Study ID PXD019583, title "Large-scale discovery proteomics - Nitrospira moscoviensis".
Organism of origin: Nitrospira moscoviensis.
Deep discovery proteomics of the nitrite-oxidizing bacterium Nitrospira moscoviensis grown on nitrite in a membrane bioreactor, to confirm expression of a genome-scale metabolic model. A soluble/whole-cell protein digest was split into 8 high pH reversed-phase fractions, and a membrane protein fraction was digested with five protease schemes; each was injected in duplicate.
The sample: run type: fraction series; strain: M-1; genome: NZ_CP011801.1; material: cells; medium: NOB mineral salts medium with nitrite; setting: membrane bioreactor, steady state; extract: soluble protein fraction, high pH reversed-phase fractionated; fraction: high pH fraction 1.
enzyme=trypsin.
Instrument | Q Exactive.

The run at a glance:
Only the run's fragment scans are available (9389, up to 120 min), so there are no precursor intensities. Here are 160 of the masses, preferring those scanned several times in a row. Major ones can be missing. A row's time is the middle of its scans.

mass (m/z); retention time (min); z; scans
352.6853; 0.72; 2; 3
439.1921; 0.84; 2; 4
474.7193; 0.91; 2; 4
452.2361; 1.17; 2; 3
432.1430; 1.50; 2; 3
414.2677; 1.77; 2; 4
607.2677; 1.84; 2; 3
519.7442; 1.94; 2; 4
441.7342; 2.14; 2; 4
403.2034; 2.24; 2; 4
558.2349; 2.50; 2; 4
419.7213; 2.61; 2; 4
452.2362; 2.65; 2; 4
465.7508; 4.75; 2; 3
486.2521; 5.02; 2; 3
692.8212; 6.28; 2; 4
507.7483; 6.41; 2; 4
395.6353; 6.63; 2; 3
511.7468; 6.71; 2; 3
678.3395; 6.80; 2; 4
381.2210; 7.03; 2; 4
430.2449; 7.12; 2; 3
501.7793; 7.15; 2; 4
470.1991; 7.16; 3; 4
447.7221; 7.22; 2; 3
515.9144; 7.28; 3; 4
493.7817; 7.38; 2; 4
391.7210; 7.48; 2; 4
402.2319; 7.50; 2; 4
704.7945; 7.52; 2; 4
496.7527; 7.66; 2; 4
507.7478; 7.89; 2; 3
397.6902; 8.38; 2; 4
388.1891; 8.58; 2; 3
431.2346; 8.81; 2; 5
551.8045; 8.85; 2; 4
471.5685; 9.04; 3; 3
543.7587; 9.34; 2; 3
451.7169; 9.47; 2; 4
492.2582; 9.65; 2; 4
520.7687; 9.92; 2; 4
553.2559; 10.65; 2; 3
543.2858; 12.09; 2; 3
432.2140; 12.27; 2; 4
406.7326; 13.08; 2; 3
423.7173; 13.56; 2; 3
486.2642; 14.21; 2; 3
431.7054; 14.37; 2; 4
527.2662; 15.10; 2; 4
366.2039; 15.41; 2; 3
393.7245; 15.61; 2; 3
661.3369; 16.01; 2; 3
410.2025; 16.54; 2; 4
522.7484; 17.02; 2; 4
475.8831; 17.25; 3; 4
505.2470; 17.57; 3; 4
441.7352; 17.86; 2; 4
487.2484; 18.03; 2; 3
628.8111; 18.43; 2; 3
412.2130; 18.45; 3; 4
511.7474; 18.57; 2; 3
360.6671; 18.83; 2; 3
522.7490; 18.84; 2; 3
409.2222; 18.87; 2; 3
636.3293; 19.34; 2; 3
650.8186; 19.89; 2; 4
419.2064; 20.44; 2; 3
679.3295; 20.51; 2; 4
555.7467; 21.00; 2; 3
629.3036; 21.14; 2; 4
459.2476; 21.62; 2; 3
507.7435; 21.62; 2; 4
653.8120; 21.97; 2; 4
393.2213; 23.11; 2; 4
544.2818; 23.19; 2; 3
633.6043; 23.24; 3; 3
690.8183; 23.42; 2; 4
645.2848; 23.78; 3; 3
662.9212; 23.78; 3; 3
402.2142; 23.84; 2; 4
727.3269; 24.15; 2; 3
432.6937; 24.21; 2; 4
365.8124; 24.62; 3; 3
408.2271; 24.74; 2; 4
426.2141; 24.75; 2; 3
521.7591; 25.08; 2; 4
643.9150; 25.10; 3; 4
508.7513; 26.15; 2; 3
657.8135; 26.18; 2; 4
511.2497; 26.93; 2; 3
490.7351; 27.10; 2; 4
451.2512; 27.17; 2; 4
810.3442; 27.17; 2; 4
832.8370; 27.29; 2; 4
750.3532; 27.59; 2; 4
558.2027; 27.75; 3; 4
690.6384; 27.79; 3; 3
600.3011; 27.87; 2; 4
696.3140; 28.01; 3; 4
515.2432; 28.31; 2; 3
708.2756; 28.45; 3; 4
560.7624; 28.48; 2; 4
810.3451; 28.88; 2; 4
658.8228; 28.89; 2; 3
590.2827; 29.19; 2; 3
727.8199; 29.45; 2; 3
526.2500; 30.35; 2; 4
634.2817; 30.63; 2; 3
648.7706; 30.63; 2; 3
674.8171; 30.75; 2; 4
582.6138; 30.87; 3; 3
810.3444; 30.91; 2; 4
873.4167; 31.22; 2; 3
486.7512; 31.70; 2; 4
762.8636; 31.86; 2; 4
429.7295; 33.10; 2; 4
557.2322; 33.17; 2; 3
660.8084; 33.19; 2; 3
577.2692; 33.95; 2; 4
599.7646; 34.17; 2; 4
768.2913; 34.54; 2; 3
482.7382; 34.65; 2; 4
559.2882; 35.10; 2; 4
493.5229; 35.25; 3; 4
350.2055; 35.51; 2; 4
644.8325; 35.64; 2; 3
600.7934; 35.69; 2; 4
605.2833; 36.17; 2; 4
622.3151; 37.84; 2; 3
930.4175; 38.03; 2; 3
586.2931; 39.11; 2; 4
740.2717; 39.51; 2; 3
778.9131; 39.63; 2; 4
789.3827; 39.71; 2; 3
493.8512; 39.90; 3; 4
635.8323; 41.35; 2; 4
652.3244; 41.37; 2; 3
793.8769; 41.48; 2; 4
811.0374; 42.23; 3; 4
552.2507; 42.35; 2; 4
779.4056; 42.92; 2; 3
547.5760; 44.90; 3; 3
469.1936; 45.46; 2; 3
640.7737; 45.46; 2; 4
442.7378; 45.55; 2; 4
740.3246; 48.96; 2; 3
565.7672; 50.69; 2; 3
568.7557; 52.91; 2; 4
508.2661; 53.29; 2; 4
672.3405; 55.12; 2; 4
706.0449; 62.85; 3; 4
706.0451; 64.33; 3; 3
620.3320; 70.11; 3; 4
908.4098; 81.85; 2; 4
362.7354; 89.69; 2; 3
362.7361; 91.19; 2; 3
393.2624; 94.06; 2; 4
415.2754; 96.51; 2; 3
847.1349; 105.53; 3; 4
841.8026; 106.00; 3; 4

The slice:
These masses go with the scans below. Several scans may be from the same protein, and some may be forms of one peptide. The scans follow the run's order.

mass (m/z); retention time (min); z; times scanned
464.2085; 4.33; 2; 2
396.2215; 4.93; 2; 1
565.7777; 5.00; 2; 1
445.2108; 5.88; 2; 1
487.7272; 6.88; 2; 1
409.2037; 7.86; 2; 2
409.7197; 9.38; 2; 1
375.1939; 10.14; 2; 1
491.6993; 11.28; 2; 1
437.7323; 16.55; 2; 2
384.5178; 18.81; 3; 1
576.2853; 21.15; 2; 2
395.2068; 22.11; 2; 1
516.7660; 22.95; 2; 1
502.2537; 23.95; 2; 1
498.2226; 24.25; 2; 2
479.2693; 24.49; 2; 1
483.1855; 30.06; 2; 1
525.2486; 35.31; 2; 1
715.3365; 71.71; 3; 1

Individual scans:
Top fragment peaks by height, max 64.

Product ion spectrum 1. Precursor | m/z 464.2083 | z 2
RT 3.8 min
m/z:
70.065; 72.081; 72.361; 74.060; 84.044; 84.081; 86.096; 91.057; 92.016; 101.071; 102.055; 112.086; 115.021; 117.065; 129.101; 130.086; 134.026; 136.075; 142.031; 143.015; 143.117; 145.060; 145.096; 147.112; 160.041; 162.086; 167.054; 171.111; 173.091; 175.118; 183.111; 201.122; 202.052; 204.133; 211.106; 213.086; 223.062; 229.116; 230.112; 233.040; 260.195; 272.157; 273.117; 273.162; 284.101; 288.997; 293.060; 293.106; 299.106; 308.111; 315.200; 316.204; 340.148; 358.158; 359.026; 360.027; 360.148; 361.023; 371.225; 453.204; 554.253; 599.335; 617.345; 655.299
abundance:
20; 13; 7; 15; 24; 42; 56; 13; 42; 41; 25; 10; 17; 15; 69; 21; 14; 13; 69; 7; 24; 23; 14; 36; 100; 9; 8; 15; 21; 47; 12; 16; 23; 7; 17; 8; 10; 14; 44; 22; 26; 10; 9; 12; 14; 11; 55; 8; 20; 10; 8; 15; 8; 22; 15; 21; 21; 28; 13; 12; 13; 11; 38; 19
Matched peaks: y1 175.118 | y3 453.204 | y4 554.253 | y5 655.299 | b2 145.060 | b3 273.117 | a2 117.065 | imm(T) 74.060 | imm(Q-NH3) 84.044 | imm(Q) 101.071 | imm(R-NH3) 112.086 | imm(Y) 136.075
Candidate: SGQTTYDR (90%)
From: Alpha-1,4-glucan:maltose-1-phosphate maltosyltransferase (glgE, A0A0K2GI06)

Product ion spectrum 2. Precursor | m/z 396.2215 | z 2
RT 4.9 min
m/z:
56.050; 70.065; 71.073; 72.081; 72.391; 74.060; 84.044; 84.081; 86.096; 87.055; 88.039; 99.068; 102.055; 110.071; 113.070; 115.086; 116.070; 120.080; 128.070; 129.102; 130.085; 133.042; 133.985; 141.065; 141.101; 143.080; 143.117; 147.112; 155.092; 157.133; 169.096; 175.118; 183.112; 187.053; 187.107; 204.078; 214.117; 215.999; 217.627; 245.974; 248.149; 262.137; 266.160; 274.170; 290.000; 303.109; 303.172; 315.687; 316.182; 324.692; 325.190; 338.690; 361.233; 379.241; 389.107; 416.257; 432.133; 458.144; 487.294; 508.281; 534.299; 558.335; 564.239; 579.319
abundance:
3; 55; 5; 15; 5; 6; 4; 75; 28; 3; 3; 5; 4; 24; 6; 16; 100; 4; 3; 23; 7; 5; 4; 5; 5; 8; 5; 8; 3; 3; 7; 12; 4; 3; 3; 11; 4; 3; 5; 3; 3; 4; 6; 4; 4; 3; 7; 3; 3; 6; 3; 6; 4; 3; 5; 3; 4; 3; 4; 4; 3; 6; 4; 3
Matched peaks: y1 116.070 | y2 187.107 | b2 266.160 | b3 379.241 | b4 508.281 | b5^2 303.172 | b6^2 338.690 | y2-H2O 169.096 | b2-H2O 248.149 | b3-H2O 361.233 | imm(P) 70.065 | imm(E-H2O) 84.044 | imm(K-NH3) 84.081 | imm(L/I) 86.096 | imm(E) 102.055 | imm(H) 110.071
Candidate: HKIEPAP (90%)
From: Putative Cation efflux system protein CzcB (NITMOv2_3909, A0A0K2GH59)

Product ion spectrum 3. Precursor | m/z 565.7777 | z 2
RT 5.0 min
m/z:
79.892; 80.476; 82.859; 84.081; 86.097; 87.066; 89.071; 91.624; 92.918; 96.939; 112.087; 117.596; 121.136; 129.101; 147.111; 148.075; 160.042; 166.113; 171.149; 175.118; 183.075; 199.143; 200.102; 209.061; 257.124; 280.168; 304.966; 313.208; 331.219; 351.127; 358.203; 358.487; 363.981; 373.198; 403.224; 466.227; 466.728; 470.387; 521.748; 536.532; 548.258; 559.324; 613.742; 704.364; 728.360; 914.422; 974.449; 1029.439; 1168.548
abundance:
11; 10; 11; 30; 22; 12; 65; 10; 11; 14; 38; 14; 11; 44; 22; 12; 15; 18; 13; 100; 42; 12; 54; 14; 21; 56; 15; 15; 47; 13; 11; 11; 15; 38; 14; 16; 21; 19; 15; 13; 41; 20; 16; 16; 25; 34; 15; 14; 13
Matched peaks: y1 175.118 | y2 331.219 | y4 559.324 | y6^2 373.198 | y8^2 466.227 | b2 200.102 | b3 257.124 | y2-H2O 313.208 | y6-NH3 728.360 | y8-NH3 914.422 | y9-NH3^2 521.748 | b2-NH3 183.075 | imm(R-NH3) 112.087
Candidate: AQGEADVERR (90%)
From: Cell division protein ZapA (NITMOv2_4172, A0A0K2GIV8)

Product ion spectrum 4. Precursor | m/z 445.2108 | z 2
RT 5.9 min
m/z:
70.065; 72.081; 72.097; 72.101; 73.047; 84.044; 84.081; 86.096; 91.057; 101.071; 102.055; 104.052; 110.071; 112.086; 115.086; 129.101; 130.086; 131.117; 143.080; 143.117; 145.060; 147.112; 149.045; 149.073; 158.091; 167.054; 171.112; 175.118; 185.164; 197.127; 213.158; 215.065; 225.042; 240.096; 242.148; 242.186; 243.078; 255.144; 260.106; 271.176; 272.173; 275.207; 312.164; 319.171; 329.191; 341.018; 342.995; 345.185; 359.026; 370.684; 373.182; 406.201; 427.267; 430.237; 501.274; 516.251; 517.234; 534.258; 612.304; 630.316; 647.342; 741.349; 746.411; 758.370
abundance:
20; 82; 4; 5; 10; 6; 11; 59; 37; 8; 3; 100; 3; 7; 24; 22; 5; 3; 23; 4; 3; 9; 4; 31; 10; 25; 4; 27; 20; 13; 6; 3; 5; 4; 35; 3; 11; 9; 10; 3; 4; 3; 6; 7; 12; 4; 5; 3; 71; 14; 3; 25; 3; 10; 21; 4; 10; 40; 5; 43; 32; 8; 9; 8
Matched peaks: y1 175.118 | y2 272.173 | y3 329.191 | y4 430.237 | y5 501.274 | y6 630.316 | y7 758.370 | b2 260.106 | y1-NH3 158.091 | y2-NH3 255.144 | y3-NH3 312.164 | y6-H2O 612.304 | y7-NH3 741.349 | y7-H2O^2 370.684 | b2-NH3 243.078 | imm(P) 70.065 | imm(E-H2O) 84.044 | imm(Q) 101.071 | imm(E) 102.055 | imm(M) 104.052 | imm(R-NH3) 112.086
Candidate: MQEATGPR (99%)
From: Alpha-1,4-glucan:maltose-1-phosphate maltosyltransferase (glgE, A0A0K2GI06)
Likely also present: AAVIQSGSR (2+, m/z 444.75): b2 143.080 | b3 242.148 | y3 319.171 | y4 406.201 | y5 534.258 | y6 647.342 | y7 746.411

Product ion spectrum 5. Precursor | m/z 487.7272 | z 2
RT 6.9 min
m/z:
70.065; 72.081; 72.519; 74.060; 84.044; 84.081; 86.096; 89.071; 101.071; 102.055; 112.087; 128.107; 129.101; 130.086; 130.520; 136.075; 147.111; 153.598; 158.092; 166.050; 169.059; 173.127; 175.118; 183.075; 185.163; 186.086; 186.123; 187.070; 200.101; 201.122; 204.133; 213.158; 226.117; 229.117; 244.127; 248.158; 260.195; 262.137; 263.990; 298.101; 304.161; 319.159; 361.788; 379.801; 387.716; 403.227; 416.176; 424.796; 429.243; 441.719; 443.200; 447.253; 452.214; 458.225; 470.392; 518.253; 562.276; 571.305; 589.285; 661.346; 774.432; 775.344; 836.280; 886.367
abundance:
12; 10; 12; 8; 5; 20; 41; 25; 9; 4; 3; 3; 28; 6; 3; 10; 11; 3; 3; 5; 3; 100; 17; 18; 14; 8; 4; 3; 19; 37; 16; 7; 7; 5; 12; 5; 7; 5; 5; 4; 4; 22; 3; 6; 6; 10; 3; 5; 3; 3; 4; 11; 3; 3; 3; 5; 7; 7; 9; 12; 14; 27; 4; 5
Relative to scan 3, the neutral mass is about 156.10 Da lighter. Recurring here: that scan's b2 and y1. Moved by the same mass: that scan's y4 to 403.227 (y3 here).
Matched peaks: y1 175.118 | y2 304.161 | y3 403.227 | y4 518.253 | y5 589.285 | y7 775.344 | y8^2 452.214 | b2 200.101 | y1-NH3 158.092 | y8-NH3 886.367 | y8-H2O^2 443.200 | b2-NH3 183.075 | imm(V) 72.081 | imm(E-H2O) 84.044 | imm(Q) 101.071 | imm(E) 102.055 | imm(R-NH3) 112.087
Candidate: AQGEADVER (99%)
From: Cell division protein ZapA (NITMOv2_4172, A0A0K2GIV8)

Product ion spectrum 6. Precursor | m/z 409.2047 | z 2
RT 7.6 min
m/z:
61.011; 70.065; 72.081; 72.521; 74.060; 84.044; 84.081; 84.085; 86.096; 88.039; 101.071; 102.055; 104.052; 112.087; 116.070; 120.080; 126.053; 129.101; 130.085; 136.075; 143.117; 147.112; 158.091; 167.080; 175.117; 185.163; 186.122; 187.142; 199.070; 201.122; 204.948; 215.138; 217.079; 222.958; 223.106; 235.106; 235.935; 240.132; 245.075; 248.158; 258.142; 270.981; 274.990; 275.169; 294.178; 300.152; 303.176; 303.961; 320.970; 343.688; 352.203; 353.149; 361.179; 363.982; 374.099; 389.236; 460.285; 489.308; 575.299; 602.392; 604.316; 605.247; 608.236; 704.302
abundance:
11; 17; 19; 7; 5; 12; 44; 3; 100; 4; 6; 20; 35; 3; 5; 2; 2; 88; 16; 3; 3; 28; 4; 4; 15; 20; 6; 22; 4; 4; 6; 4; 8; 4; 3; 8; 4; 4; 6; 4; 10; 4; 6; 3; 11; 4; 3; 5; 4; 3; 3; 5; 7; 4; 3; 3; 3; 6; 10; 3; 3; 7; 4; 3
Matched peaks: y1 175.117 | y3 361.179 | y5 605.247 | y1-NH3 158.091 | a2 185.163 | imm(V) 72.081 | imm(E-H2O) 84.044 | imm(L/I) 86.096 | imm(D) 88.039 | imm(E) 102.055 | imm(R-NH3) 112.087
Candidate: LVEDGER (75%) or something unlisted (25%)
From: Outer membrane lipoprotein-sorting protein (NITMOv2_1466, A0A0K2GAB4), if the peptide is right

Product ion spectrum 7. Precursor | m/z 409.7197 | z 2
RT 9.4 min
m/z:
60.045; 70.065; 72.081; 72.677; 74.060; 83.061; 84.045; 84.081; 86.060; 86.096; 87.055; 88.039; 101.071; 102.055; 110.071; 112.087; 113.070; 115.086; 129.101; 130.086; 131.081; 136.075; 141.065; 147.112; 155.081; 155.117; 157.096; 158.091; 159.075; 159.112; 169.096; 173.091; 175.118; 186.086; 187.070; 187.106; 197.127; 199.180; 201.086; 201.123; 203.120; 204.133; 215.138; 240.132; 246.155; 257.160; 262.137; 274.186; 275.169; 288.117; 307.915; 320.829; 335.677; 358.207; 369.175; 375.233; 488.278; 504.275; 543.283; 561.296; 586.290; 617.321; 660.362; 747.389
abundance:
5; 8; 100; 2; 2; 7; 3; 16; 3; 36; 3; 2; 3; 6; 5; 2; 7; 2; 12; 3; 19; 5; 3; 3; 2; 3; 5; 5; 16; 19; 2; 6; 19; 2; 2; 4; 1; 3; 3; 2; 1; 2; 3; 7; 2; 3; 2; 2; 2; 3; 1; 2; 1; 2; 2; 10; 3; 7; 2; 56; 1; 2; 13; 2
Matched peaks: y1 175.118 | y2 274.186 | y3 375.233 | y4 504.275 | y5 561.296 | y6 660.362 | y7 747.389 | b2 159.075 | y1-NH3 158.091 | y2-NH3 257.160 | y3-NH3 358.207 | y5-H2O 543.283 | b2-H2O 141.065 | b3-H2O 240.132 | a2 131.081 | internal VG-CO 129.101 | internal VG 157.096 | internal SV-CO 159.112 | internal SV-H2O 169.096 | internal GE 187.070 | internal SV 187.106 | internal TV 201.123 | internal GET 288.117 | imm(S) 60.045 | imm(V) 72.081 | imm(T) 74.060 | imm(E-H2O) 84.045 | imm(E) 102.055 | imm(R-NH3) 112.087
Candidate: ASVGETVR (99%)
From: Cu-NIR (NITMOv2_0086, A0A0K2G7F6)

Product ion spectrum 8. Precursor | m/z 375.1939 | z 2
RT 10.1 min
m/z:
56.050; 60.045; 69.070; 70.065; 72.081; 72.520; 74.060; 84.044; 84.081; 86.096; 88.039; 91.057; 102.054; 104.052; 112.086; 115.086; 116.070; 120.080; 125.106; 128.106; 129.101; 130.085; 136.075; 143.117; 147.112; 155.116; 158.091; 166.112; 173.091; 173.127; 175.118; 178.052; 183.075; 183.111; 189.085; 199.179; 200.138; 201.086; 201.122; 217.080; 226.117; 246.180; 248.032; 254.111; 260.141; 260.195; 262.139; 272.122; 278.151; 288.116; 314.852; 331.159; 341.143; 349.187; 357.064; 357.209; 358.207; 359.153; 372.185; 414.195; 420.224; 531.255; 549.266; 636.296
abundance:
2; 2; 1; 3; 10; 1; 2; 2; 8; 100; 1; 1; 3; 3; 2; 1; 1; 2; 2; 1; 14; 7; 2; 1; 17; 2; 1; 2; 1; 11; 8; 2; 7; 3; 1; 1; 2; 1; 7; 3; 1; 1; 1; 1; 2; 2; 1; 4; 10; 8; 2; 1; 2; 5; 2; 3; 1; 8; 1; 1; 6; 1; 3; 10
Matched peaks: y1 147.112 | y2 278.151 | y3 349.187 | y4 420.224 | y5 549.266 | y6 636.296 | b2 201.122 | y1-H2O 129.101 | y1-NH3 130.085 | y2-H2O 260.141 | y5-H2O 531.255 | b2-H2O 183.111 | a2 173.127 | internal EA-CO 173.091 | internal EA-H2O 183.075 | internal SE-CO 189.085 | internal EA 201.086 | internal SE 217.080 | internal EAA-H2O 254.111 | internal EAA 272.122 | internal SEA 288.116 | internal SEAA 359.153 | imm(S) 60.045 | imm(E-H2O) 84.044 | imm(K-NH3) 84.081 | imm(L/I) 86.096 | imm(E) 102.054 | imm(M) 104.052
Candidate: LSEAAMK (99%)
From: Acetoacetate metabolism regulatory protein AtoC (atoC, A0A0K2GID8)

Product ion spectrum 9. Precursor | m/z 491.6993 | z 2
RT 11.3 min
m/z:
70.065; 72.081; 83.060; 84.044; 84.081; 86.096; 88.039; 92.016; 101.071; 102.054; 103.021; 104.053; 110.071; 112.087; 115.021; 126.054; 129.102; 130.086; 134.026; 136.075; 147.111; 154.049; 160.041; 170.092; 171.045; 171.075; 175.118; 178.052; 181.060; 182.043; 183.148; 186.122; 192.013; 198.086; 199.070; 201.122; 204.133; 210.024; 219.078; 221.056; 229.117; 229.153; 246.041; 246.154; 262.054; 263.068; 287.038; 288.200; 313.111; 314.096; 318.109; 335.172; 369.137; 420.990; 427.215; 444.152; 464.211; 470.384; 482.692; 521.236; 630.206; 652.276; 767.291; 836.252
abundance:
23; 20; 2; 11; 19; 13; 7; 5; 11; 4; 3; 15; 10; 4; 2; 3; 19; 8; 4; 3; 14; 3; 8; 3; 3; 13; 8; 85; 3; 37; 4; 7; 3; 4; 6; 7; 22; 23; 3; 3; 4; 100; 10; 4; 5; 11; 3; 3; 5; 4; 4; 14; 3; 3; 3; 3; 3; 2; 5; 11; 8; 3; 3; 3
Matched peaks: y1 147.111 | y2 204.133 | y3 335.172 | y4 464.211 | y5 521.236 | y6 652.276 | y7 767.291 | y1-H2O 129.102 | y1-NH3 130.086 | y2-H2O 186.122 | b2-H2O 198.086 | b2-NH3 199.070 | b3-H2O 313.111 | b3-NH3 314.096 | b4-H2O 444.152 | b6-H2O 630.206 | a1 101.071 | p-H2O^2 482.692 | imm(E-H2O) 84.044 | imm(K-NH3) 84.081 | imm(D) 88.039 | imm(E) 102.054 | imm(M) 104.053
Candidate: QSDMGEMGK (99%)
From: Outer membrane lipoprotein-sorting protein (NITMOv2_1466, A0A0K2GAB4)

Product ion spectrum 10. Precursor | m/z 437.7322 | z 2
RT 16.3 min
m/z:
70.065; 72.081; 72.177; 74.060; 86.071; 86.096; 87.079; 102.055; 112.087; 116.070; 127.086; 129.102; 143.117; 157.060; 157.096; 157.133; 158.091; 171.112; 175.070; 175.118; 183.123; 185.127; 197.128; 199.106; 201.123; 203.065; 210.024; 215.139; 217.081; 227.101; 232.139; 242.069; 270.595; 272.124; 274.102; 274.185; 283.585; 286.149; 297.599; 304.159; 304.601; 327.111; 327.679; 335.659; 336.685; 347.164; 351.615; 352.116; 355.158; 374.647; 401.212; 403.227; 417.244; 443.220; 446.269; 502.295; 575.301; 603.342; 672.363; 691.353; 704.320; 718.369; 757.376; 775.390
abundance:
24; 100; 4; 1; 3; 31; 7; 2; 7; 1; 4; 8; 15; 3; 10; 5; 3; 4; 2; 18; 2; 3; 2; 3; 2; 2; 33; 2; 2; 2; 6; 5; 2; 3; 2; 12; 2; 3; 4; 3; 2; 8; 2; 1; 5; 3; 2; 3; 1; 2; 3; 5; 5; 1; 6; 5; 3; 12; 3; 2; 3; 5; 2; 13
Matched peaks: y1 175.118 | y2 274.185 | y3 403.227 | y4 502.295 | y5 603.342 | y6 718.369 | y7 775.390 | b2 157.096 | b3 272.124 | y1-NH3 158.091 | y7-H2O 757.376 | b4-H2O 355.158 | a2 129.102 | internal TV 201.123 | internal DT 217.081 | internal GDT 274.102 | imm(V) 72.081 | imm(T) 74.060 | imm(E) 102.055 | imm(R-NH3) 112.087
Candidate: VGDTVEVR (99%)
From: Cu-NIR (NITMOv2_0086, A0A0K2G7F6)

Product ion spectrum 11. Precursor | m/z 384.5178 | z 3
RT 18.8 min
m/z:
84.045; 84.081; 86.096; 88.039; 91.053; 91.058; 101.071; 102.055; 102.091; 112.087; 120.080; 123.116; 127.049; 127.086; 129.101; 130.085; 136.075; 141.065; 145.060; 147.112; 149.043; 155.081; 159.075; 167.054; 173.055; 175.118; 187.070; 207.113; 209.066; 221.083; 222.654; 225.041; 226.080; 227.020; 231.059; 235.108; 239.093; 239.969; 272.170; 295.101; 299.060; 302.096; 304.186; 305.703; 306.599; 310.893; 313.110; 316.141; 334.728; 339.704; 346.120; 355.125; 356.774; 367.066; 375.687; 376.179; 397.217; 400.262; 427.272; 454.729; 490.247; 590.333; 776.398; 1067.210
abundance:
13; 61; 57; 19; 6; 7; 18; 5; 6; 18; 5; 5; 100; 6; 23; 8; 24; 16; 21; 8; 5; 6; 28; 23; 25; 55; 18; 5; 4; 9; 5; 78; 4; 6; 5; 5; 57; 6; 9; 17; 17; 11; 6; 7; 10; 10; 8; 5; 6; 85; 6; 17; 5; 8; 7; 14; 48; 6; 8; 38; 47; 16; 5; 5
Matched peaks: y1 175.118 | y3^2 222.654 | y4^2 304.186 | y5^2 339.704 | y6^2 397.217 | y7^2 454.729 | y8^2 490.247 | b2 173.055 | y3-NH3 427.272 | y4-NH3 590.333 | y6-NH3 776.398 | b3-H2O 226.080 | a2 145.060 | internal DAD 302.096 | imm(L/I) 86.096 | imm(D) 88.039 | imm(R-NH3) 112.087 | imm(Y) 136.075
Candidate: GDADDAYIRR (99%)
From: Cell division protein ZapA (NITMOv2_4172, A0A0K2GIV8)

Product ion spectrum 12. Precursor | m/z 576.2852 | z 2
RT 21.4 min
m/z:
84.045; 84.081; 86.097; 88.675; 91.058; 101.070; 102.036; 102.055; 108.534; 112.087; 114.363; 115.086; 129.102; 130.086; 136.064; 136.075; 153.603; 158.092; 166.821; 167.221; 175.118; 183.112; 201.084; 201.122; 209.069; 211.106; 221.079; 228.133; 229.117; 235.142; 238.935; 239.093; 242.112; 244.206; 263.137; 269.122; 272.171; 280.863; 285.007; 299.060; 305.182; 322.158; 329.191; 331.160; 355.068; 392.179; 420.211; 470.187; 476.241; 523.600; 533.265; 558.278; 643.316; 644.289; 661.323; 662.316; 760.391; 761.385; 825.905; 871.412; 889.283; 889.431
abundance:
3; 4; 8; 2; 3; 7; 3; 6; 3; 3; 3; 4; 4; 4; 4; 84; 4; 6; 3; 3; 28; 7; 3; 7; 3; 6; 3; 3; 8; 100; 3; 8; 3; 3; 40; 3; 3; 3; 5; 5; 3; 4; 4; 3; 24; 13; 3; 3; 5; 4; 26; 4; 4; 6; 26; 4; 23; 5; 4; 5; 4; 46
Matched peaks: y1 175.118 | y4 476.241 | y5 533.265 | y6 661.323 | y7 760.391 | y8 889.431 | b2 263.137 | b3 392.179 | y1-NH3 158.092 | y6-H2O 643.316 | y6-H2O^2 322.158 | a2 235.142 | internal AE 201.084 | internal VE-CO 201.122 | internal VE-H2O 211.106 | internal VQ 228.133 | internal VE 229.117 | imm(E-H2O) 84.045 | imm(Q) 101.070 | imm(E) 102.055 | imm(R-NH3) 112.087 | imm(Y) 136.075
Candidate: YVEVQGTAER (99%)
From: Ribonuclease PH (rph, A0A0K2GCU8)

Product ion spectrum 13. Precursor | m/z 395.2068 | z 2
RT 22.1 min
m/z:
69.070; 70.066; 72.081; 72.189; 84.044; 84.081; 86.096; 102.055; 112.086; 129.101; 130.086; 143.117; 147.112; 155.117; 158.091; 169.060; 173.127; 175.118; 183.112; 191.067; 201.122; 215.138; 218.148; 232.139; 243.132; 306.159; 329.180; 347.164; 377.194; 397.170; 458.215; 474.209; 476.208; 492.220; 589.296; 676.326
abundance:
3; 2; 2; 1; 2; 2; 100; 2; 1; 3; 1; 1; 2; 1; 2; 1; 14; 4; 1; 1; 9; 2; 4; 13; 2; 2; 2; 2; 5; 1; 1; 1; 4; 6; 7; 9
Matched peaks: y1 175.118 | y2 232.139 | y3 347.164 | y4 476.208 | y5 589.296 | y6 676.326 | b2 201.122 | y1-NH3 158.091 | b2-H2O 183.112 | a2 173.127 | internal LE-CO 215.138 | internal LE 243.132 | imm(E-H2O) 84.044 | imm(L/I) 86.096 | imm(E) 102.055 | imm(R-NH3) 112.086
Candidate: ISLEDGR (99%)
From: Outer membrane lipoprotein-sorting protein (NITMOv2_1466, A0A0K2GAB4)

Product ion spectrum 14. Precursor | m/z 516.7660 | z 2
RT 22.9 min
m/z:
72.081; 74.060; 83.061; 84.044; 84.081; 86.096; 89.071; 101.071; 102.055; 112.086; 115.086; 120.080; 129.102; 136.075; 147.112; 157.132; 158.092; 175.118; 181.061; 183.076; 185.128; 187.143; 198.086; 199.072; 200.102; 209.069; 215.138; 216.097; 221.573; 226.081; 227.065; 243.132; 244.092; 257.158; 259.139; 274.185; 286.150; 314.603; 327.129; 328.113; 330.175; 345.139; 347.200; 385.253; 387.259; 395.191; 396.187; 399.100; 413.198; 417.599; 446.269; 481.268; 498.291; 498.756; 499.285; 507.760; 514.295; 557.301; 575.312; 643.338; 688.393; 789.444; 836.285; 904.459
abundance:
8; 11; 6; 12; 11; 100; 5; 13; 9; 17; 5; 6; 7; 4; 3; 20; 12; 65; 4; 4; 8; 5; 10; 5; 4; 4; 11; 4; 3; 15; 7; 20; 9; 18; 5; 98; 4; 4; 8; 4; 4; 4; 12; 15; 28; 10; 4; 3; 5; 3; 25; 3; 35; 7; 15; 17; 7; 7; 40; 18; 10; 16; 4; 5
Matched peaks: y1 175.118 | y3 347.200 | y4 446.269 | y5 575.312 | y6 688.393 | y7 789.444 | y8 904.459 | b2 244.092 | b3 345.139 | y1-NH3 158.092 | y2-NH3 259.139 | y3-NH3 330.175 | y5-H2O 557.301 | b2-H2O 226.081 | b2-NH3 227.065 | b3-H2O 327.129 | b3-NH3 328.113 | a1 101.071 | a2 216.097 | p-H2O^2 507.760 | internal TI-CO 187.143 | internal TI 215.138 | internal IE 243.132 | imm(V) 72.081 | imm(T) 74.060 | imm(E-H2O) 84.044 | imm(L/I) 86.096 | imm(E) 102.055 | imm(R-NH3) 112.086
Candidate: QDTIEVATR (99%)
From: Alternative thymidylate synthase-like protein (NITMOv2_4862, A0A0K2GJU8)

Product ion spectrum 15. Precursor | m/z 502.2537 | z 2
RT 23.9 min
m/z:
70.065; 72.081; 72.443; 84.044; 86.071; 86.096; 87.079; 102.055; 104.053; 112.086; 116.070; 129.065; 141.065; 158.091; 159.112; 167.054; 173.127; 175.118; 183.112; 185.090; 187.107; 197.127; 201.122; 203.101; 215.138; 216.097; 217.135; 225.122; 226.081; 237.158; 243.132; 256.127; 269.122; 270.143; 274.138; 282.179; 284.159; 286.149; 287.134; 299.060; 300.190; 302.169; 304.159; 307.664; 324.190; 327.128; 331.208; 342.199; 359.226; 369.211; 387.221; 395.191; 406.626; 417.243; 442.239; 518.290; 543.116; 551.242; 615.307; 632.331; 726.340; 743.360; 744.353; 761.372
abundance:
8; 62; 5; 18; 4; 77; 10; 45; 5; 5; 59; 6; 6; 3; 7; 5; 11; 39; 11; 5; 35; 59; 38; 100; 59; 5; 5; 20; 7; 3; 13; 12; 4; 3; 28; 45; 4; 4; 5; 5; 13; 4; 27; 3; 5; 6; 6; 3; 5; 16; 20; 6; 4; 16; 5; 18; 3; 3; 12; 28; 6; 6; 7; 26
Matched peaks: y1 175.118 | y2 304.159 | y3 417.243 | y4 518.290 | y5 632.331 | y6 761.372 | b2 243.132 | y1-NH3 158.091 | y2-H2O 286.149 | y2-NH3 287.134 | y5-NH3 615.307 | y5-H2O^2 307.664 | y6-H2O 743.360 | y6-NH3 744.353 | b2-H2O 225.122 | a1 102.055 | a2 215.138 | imm(E-H2O) 84.044 | imm(L/I) 86.096 | imm(R-NH3) 112.086
Candidate: ELENTIER (99%)
From: Acetoacetate metabolism regulatory protein AtoC (atoC, A0A0K2GID8)

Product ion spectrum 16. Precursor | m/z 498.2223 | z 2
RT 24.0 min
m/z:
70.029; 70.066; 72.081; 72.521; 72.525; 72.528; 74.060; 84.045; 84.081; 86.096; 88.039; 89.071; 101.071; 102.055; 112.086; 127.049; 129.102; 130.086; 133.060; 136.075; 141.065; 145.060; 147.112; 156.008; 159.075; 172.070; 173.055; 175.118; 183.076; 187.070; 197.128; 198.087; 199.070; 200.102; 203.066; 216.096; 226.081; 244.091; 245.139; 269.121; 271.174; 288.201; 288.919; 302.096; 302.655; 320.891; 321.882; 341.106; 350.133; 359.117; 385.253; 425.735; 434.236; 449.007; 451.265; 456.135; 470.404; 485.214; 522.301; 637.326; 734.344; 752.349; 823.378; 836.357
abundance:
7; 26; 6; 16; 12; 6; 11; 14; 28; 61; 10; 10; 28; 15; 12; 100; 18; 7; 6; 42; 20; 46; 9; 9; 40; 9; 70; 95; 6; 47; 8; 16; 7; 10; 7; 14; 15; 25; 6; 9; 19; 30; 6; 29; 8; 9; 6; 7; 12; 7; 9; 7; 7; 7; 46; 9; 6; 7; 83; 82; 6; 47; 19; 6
Matched peaks: y1 175.118 | y2 288.201 | y3 451.265 | y4 522.301 | y5 637.326 | y6 752.349 | b2 173.055 | b3 244.091 | b4 359.117 | y2-NH3 271.174 | y3-NH3 434.236 | y6-H2O 734.344 | b3-H2O 226.081 | b4-H2O 341.106 | b5-H2O 456.135 | a2 145.060 | a3 216.096 | internal DA-CO 159.075 | internal DA 187.070 | internal DAD 302.096 | internal DAY 350.133 | imm(L/I) 86.096 | imm(D) 88.039 | imm(R-NH3) 112.086 | imm(Y) 136.075
Candidate: GDADDAYIR (99%)
From: Cell division protein ZapA (NITMOv2_4172, A0A0K2GIV8)

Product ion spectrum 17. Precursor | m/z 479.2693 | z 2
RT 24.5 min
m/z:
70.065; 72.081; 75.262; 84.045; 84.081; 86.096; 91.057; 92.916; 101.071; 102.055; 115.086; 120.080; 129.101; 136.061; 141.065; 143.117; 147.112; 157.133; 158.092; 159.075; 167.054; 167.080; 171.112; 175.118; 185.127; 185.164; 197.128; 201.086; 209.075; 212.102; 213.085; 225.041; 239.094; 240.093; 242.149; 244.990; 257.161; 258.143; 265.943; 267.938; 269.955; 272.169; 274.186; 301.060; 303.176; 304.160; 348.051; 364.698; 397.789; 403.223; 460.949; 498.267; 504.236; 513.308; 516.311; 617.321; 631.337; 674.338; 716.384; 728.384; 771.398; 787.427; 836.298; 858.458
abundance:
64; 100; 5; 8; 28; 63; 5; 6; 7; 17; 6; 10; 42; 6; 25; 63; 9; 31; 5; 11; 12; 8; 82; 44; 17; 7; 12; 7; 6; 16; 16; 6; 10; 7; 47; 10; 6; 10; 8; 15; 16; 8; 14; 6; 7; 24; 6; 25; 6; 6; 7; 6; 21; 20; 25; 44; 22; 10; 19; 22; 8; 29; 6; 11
Matched peaks: y1 175.118 | y2 304.160 | y4 504.236 | y5 617.321 | y6 716.384 | y7 787.427 | y8 858.458 | b2 171.112 | b3 242.149 | y1-NH3 158.092 | a2 143.117 | internal LA-CO 157.133 | internal LA 185.127 | internal AE 201.086 | imm(V) 72.081 | imm(E-H2O) 84.045 | imm(L/I) 86.096 | imm(E) 102.055
Candidate: VAAVLAEER (99%)
From: Malate dehydrogenase (Oxaloacetate-decarboxylating) (maeA, A0A0K2GC35)

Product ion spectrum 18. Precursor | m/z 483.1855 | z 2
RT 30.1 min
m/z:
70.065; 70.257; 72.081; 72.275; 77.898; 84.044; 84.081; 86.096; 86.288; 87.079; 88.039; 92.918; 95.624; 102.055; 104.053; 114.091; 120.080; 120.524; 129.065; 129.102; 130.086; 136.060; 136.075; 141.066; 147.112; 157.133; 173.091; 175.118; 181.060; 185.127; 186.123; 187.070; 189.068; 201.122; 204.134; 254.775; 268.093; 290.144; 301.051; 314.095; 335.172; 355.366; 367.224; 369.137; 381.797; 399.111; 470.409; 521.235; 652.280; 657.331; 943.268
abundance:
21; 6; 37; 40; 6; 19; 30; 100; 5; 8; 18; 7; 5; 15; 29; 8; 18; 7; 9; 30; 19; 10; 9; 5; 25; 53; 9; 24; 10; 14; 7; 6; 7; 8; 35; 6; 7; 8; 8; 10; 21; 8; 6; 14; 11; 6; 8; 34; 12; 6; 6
Relative to scan 9, this peptide measures about 17.03 Da lighter. The peaks in common include that scan's y1, y2, y3, y5 and y6.
Matched peaks: y1 147.112 | y2 204.134 | y3 335.172 | y5 521.235 | y6 652.280 | b3 314.095 | y1-H2O 129.102 | y1-NH3 130.086 | y2-H2O 186.123 | b2-H2O 181.060 | a1 84.044 | imm(K-NH3) 84.081 | imm(D) 88.039 | imm(E) 102.055 | imm(M) 104.053
Candidate: (-17.03)-QSDMGEMGK (99%)
From: Outer membrane lipoprotein-sorting protein (NITMOv2_1466, A0A0K2GAB4)

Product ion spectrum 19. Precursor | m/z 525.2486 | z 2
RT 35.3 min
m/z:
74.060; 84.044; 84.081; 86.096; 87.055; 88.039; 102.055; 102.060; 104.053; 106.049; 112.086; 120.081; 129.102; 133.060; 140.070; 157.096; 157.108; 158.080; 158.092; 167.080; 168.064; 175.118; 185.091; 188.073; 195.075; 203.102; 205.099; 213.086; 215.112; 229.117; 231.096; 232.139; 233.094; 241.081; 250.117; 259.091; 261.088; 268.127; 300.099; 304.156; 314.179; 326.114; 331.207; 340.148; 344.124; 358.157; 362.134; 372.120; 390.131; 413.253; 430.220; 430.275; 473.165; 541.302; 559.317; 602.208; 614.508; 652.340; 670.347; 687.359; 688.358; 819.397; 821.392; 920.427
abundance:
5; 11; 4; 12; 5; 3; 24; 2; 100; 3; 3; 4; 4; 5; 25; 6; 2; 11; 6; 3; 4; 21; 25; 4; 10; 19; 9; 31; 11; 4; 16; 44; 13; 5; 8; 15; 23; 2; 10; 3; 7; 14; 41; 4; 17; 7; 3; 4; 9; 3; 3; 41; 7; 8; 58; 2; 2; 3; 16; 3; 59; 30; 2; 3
Matched peaks: y1 175.118 | y2 232.139 | y3 331.207 | y4 430.275 | y5 559.317 | y6 688.358 | y7 819.397 | b2 231.096 | b3 362.134 | y1-H2O 157.108 | y1-NH3 158.092 | y2-NH3 215.112 | y3-NH3 314.179 | y4-NH3 413.253 | y5-H2O 541.302 | y6-H2O 670.347 | b2-H2O 213.086 | b3-H2O 344.124 | b4-H2O 473.165 | b5-H2O 602.208 | a1 102.055 | a2 203.102 | internal VG-CO 129.102 | internal VG 157.096 | internal TM-CO 205.099 | internal EV 229.117 | internal TM 233.094 | internal EE-H2O 241.081 | internal EE 259.091 | internal ME 261.088 | internal EEV-H2O 340.148 | internal EEV 358.157 | internal MEE-H2O 372.120 | internal MEE 390.131 | imm(T) 74.060 | imm(E-H2O) 84.044 | imm(M) 104.053 | imm(R-NH3) 112.086
Candidate: ETMEEVVGR (99%)
From: CinA-like protein (cinA, A0A0K2GDC1)

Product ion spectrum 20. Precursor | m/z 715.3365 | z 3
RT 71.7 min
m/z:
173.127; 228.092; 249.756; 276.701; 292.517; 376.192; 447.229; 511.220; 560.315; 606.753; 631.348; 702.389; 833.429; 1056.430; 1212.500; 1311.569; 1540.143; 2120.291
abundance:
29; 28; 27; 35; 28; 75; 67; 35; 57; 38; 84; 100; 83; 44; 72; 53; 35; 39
Matched peaks: y4 376.192 | y5 447.229 | y6 560.315 | y7 631.348 | y8 702.389 | y9 833.429 | b8 1056.430 | b10 1212.500 | b10^2 606.753 | b11 1311.569
Candidate: EYYRGEEEVGVMAAIAGGSR (90%)
From: Pyruvate:ferredoxin oxidoreductase alpha subunit (forA, A0A0K2G835)

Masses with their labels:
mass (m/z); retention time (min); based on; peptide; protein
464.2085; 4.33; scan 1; SGQTTYDR; glgE
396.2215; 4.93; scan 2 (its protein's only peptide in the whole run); HKIEPAP; Putative Cation efflux system protein CzcB (A0A0K2GH59) (rests on one peptide)
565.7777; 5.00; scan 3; AQGEADVERR; Cell division protein ZapA (A0A0K2GIV8)
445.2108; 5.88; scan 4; MQEATGPR; glgE
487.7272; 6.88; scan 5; AQGEADVER; Cell division protein ZapA (A0A0K2GIV8)
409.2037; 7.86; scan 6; LVEDGER (uncertain); Outer membrane lipoprotein-sorting protein (A0A0K2GAB4), if the peptide is right
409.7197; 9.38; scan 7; ASVGETVR; Cu-NIR (A0A0K2G7F6)
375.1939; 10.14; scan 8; LSEAAMK; atoC
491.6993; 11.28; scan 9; QSDMGEMGK; Outer membrane lipoprotein-sorting protein (A0A0K2GAB4)
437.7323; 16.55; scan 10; VGDTVEVR; Cu-NIR (A0A0K2G7F6)
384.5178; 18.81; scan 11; GDADDAYIRR; Cell division protein ZapA (A0A0K2GIV8)
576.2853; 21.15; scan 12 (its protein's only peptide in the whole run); YVEVQGTAER; rph (rests on one peptide)
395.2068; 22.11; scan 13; ISLEDGR; Outer membrane lipoprotein-sorting protein (A0A0K2GAB4)
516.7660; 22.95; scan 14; QDTIEVATR; Alternative thymidylate synthase-like protein (A0A0K2GJU8)
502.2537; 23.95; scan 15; ELENTIER; atoC
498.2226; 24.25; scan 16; GDADDAYIR; Cell division protein ZapA (A0A0K2GIV8)
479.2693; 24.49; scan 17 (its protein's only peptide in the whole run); VAAVLAEER; maeA (rests on one peptide)
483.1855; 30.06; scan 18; (-17.03)-QSDMGEMGK; Outer membrane lipoprotein-sorting protein (A0A0K2GAB4)
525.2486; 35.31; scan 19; ETMEEVVGR; cinA
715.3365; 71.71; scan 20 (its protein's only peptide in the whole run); EYYRGEEEVGVMAAIAGGSR; forA (rests on one peptide)

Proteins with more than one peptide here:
- Scans 1 and 4: 2 peptides of Alpha-1,4-glucan:maltose-1-phosphate maltosyltransferase (glgE, A0A0K2GI06). These scans cover residues 1-8 and 178-185 of its 664 residues.
- Scans 3, 5, 11 and 16: 4 peptides of Cell division protein ZapA (NITMOv2_4172, A0A0K2GIV8). These scans cover residues 18-27 and 71-80 of its 98 residues.
- Scans 7 and 10: 2 peptides of Cu-NIR (NITMOv2_0086, A0A0K2G7F6). These scans cover residues 6-13 and 149-156 of its 252 residues.
- Scans 8 and 15: 2 peptides of Acetoacetate metabolism regulatory protein AtoC (atoC, A0A0K2GID8). These scans cover residues 341-347 and 360-367 of its 451 residues.
- Scans 9, 13 and 18: 2 peptides of Outer membrane lipoprotein-sorting protein (NITMOv2_1466, A0A0K2GAB4). These scans cover residues 139-147 and 261-267 of its 294 residues. Scan 6 may belong here too.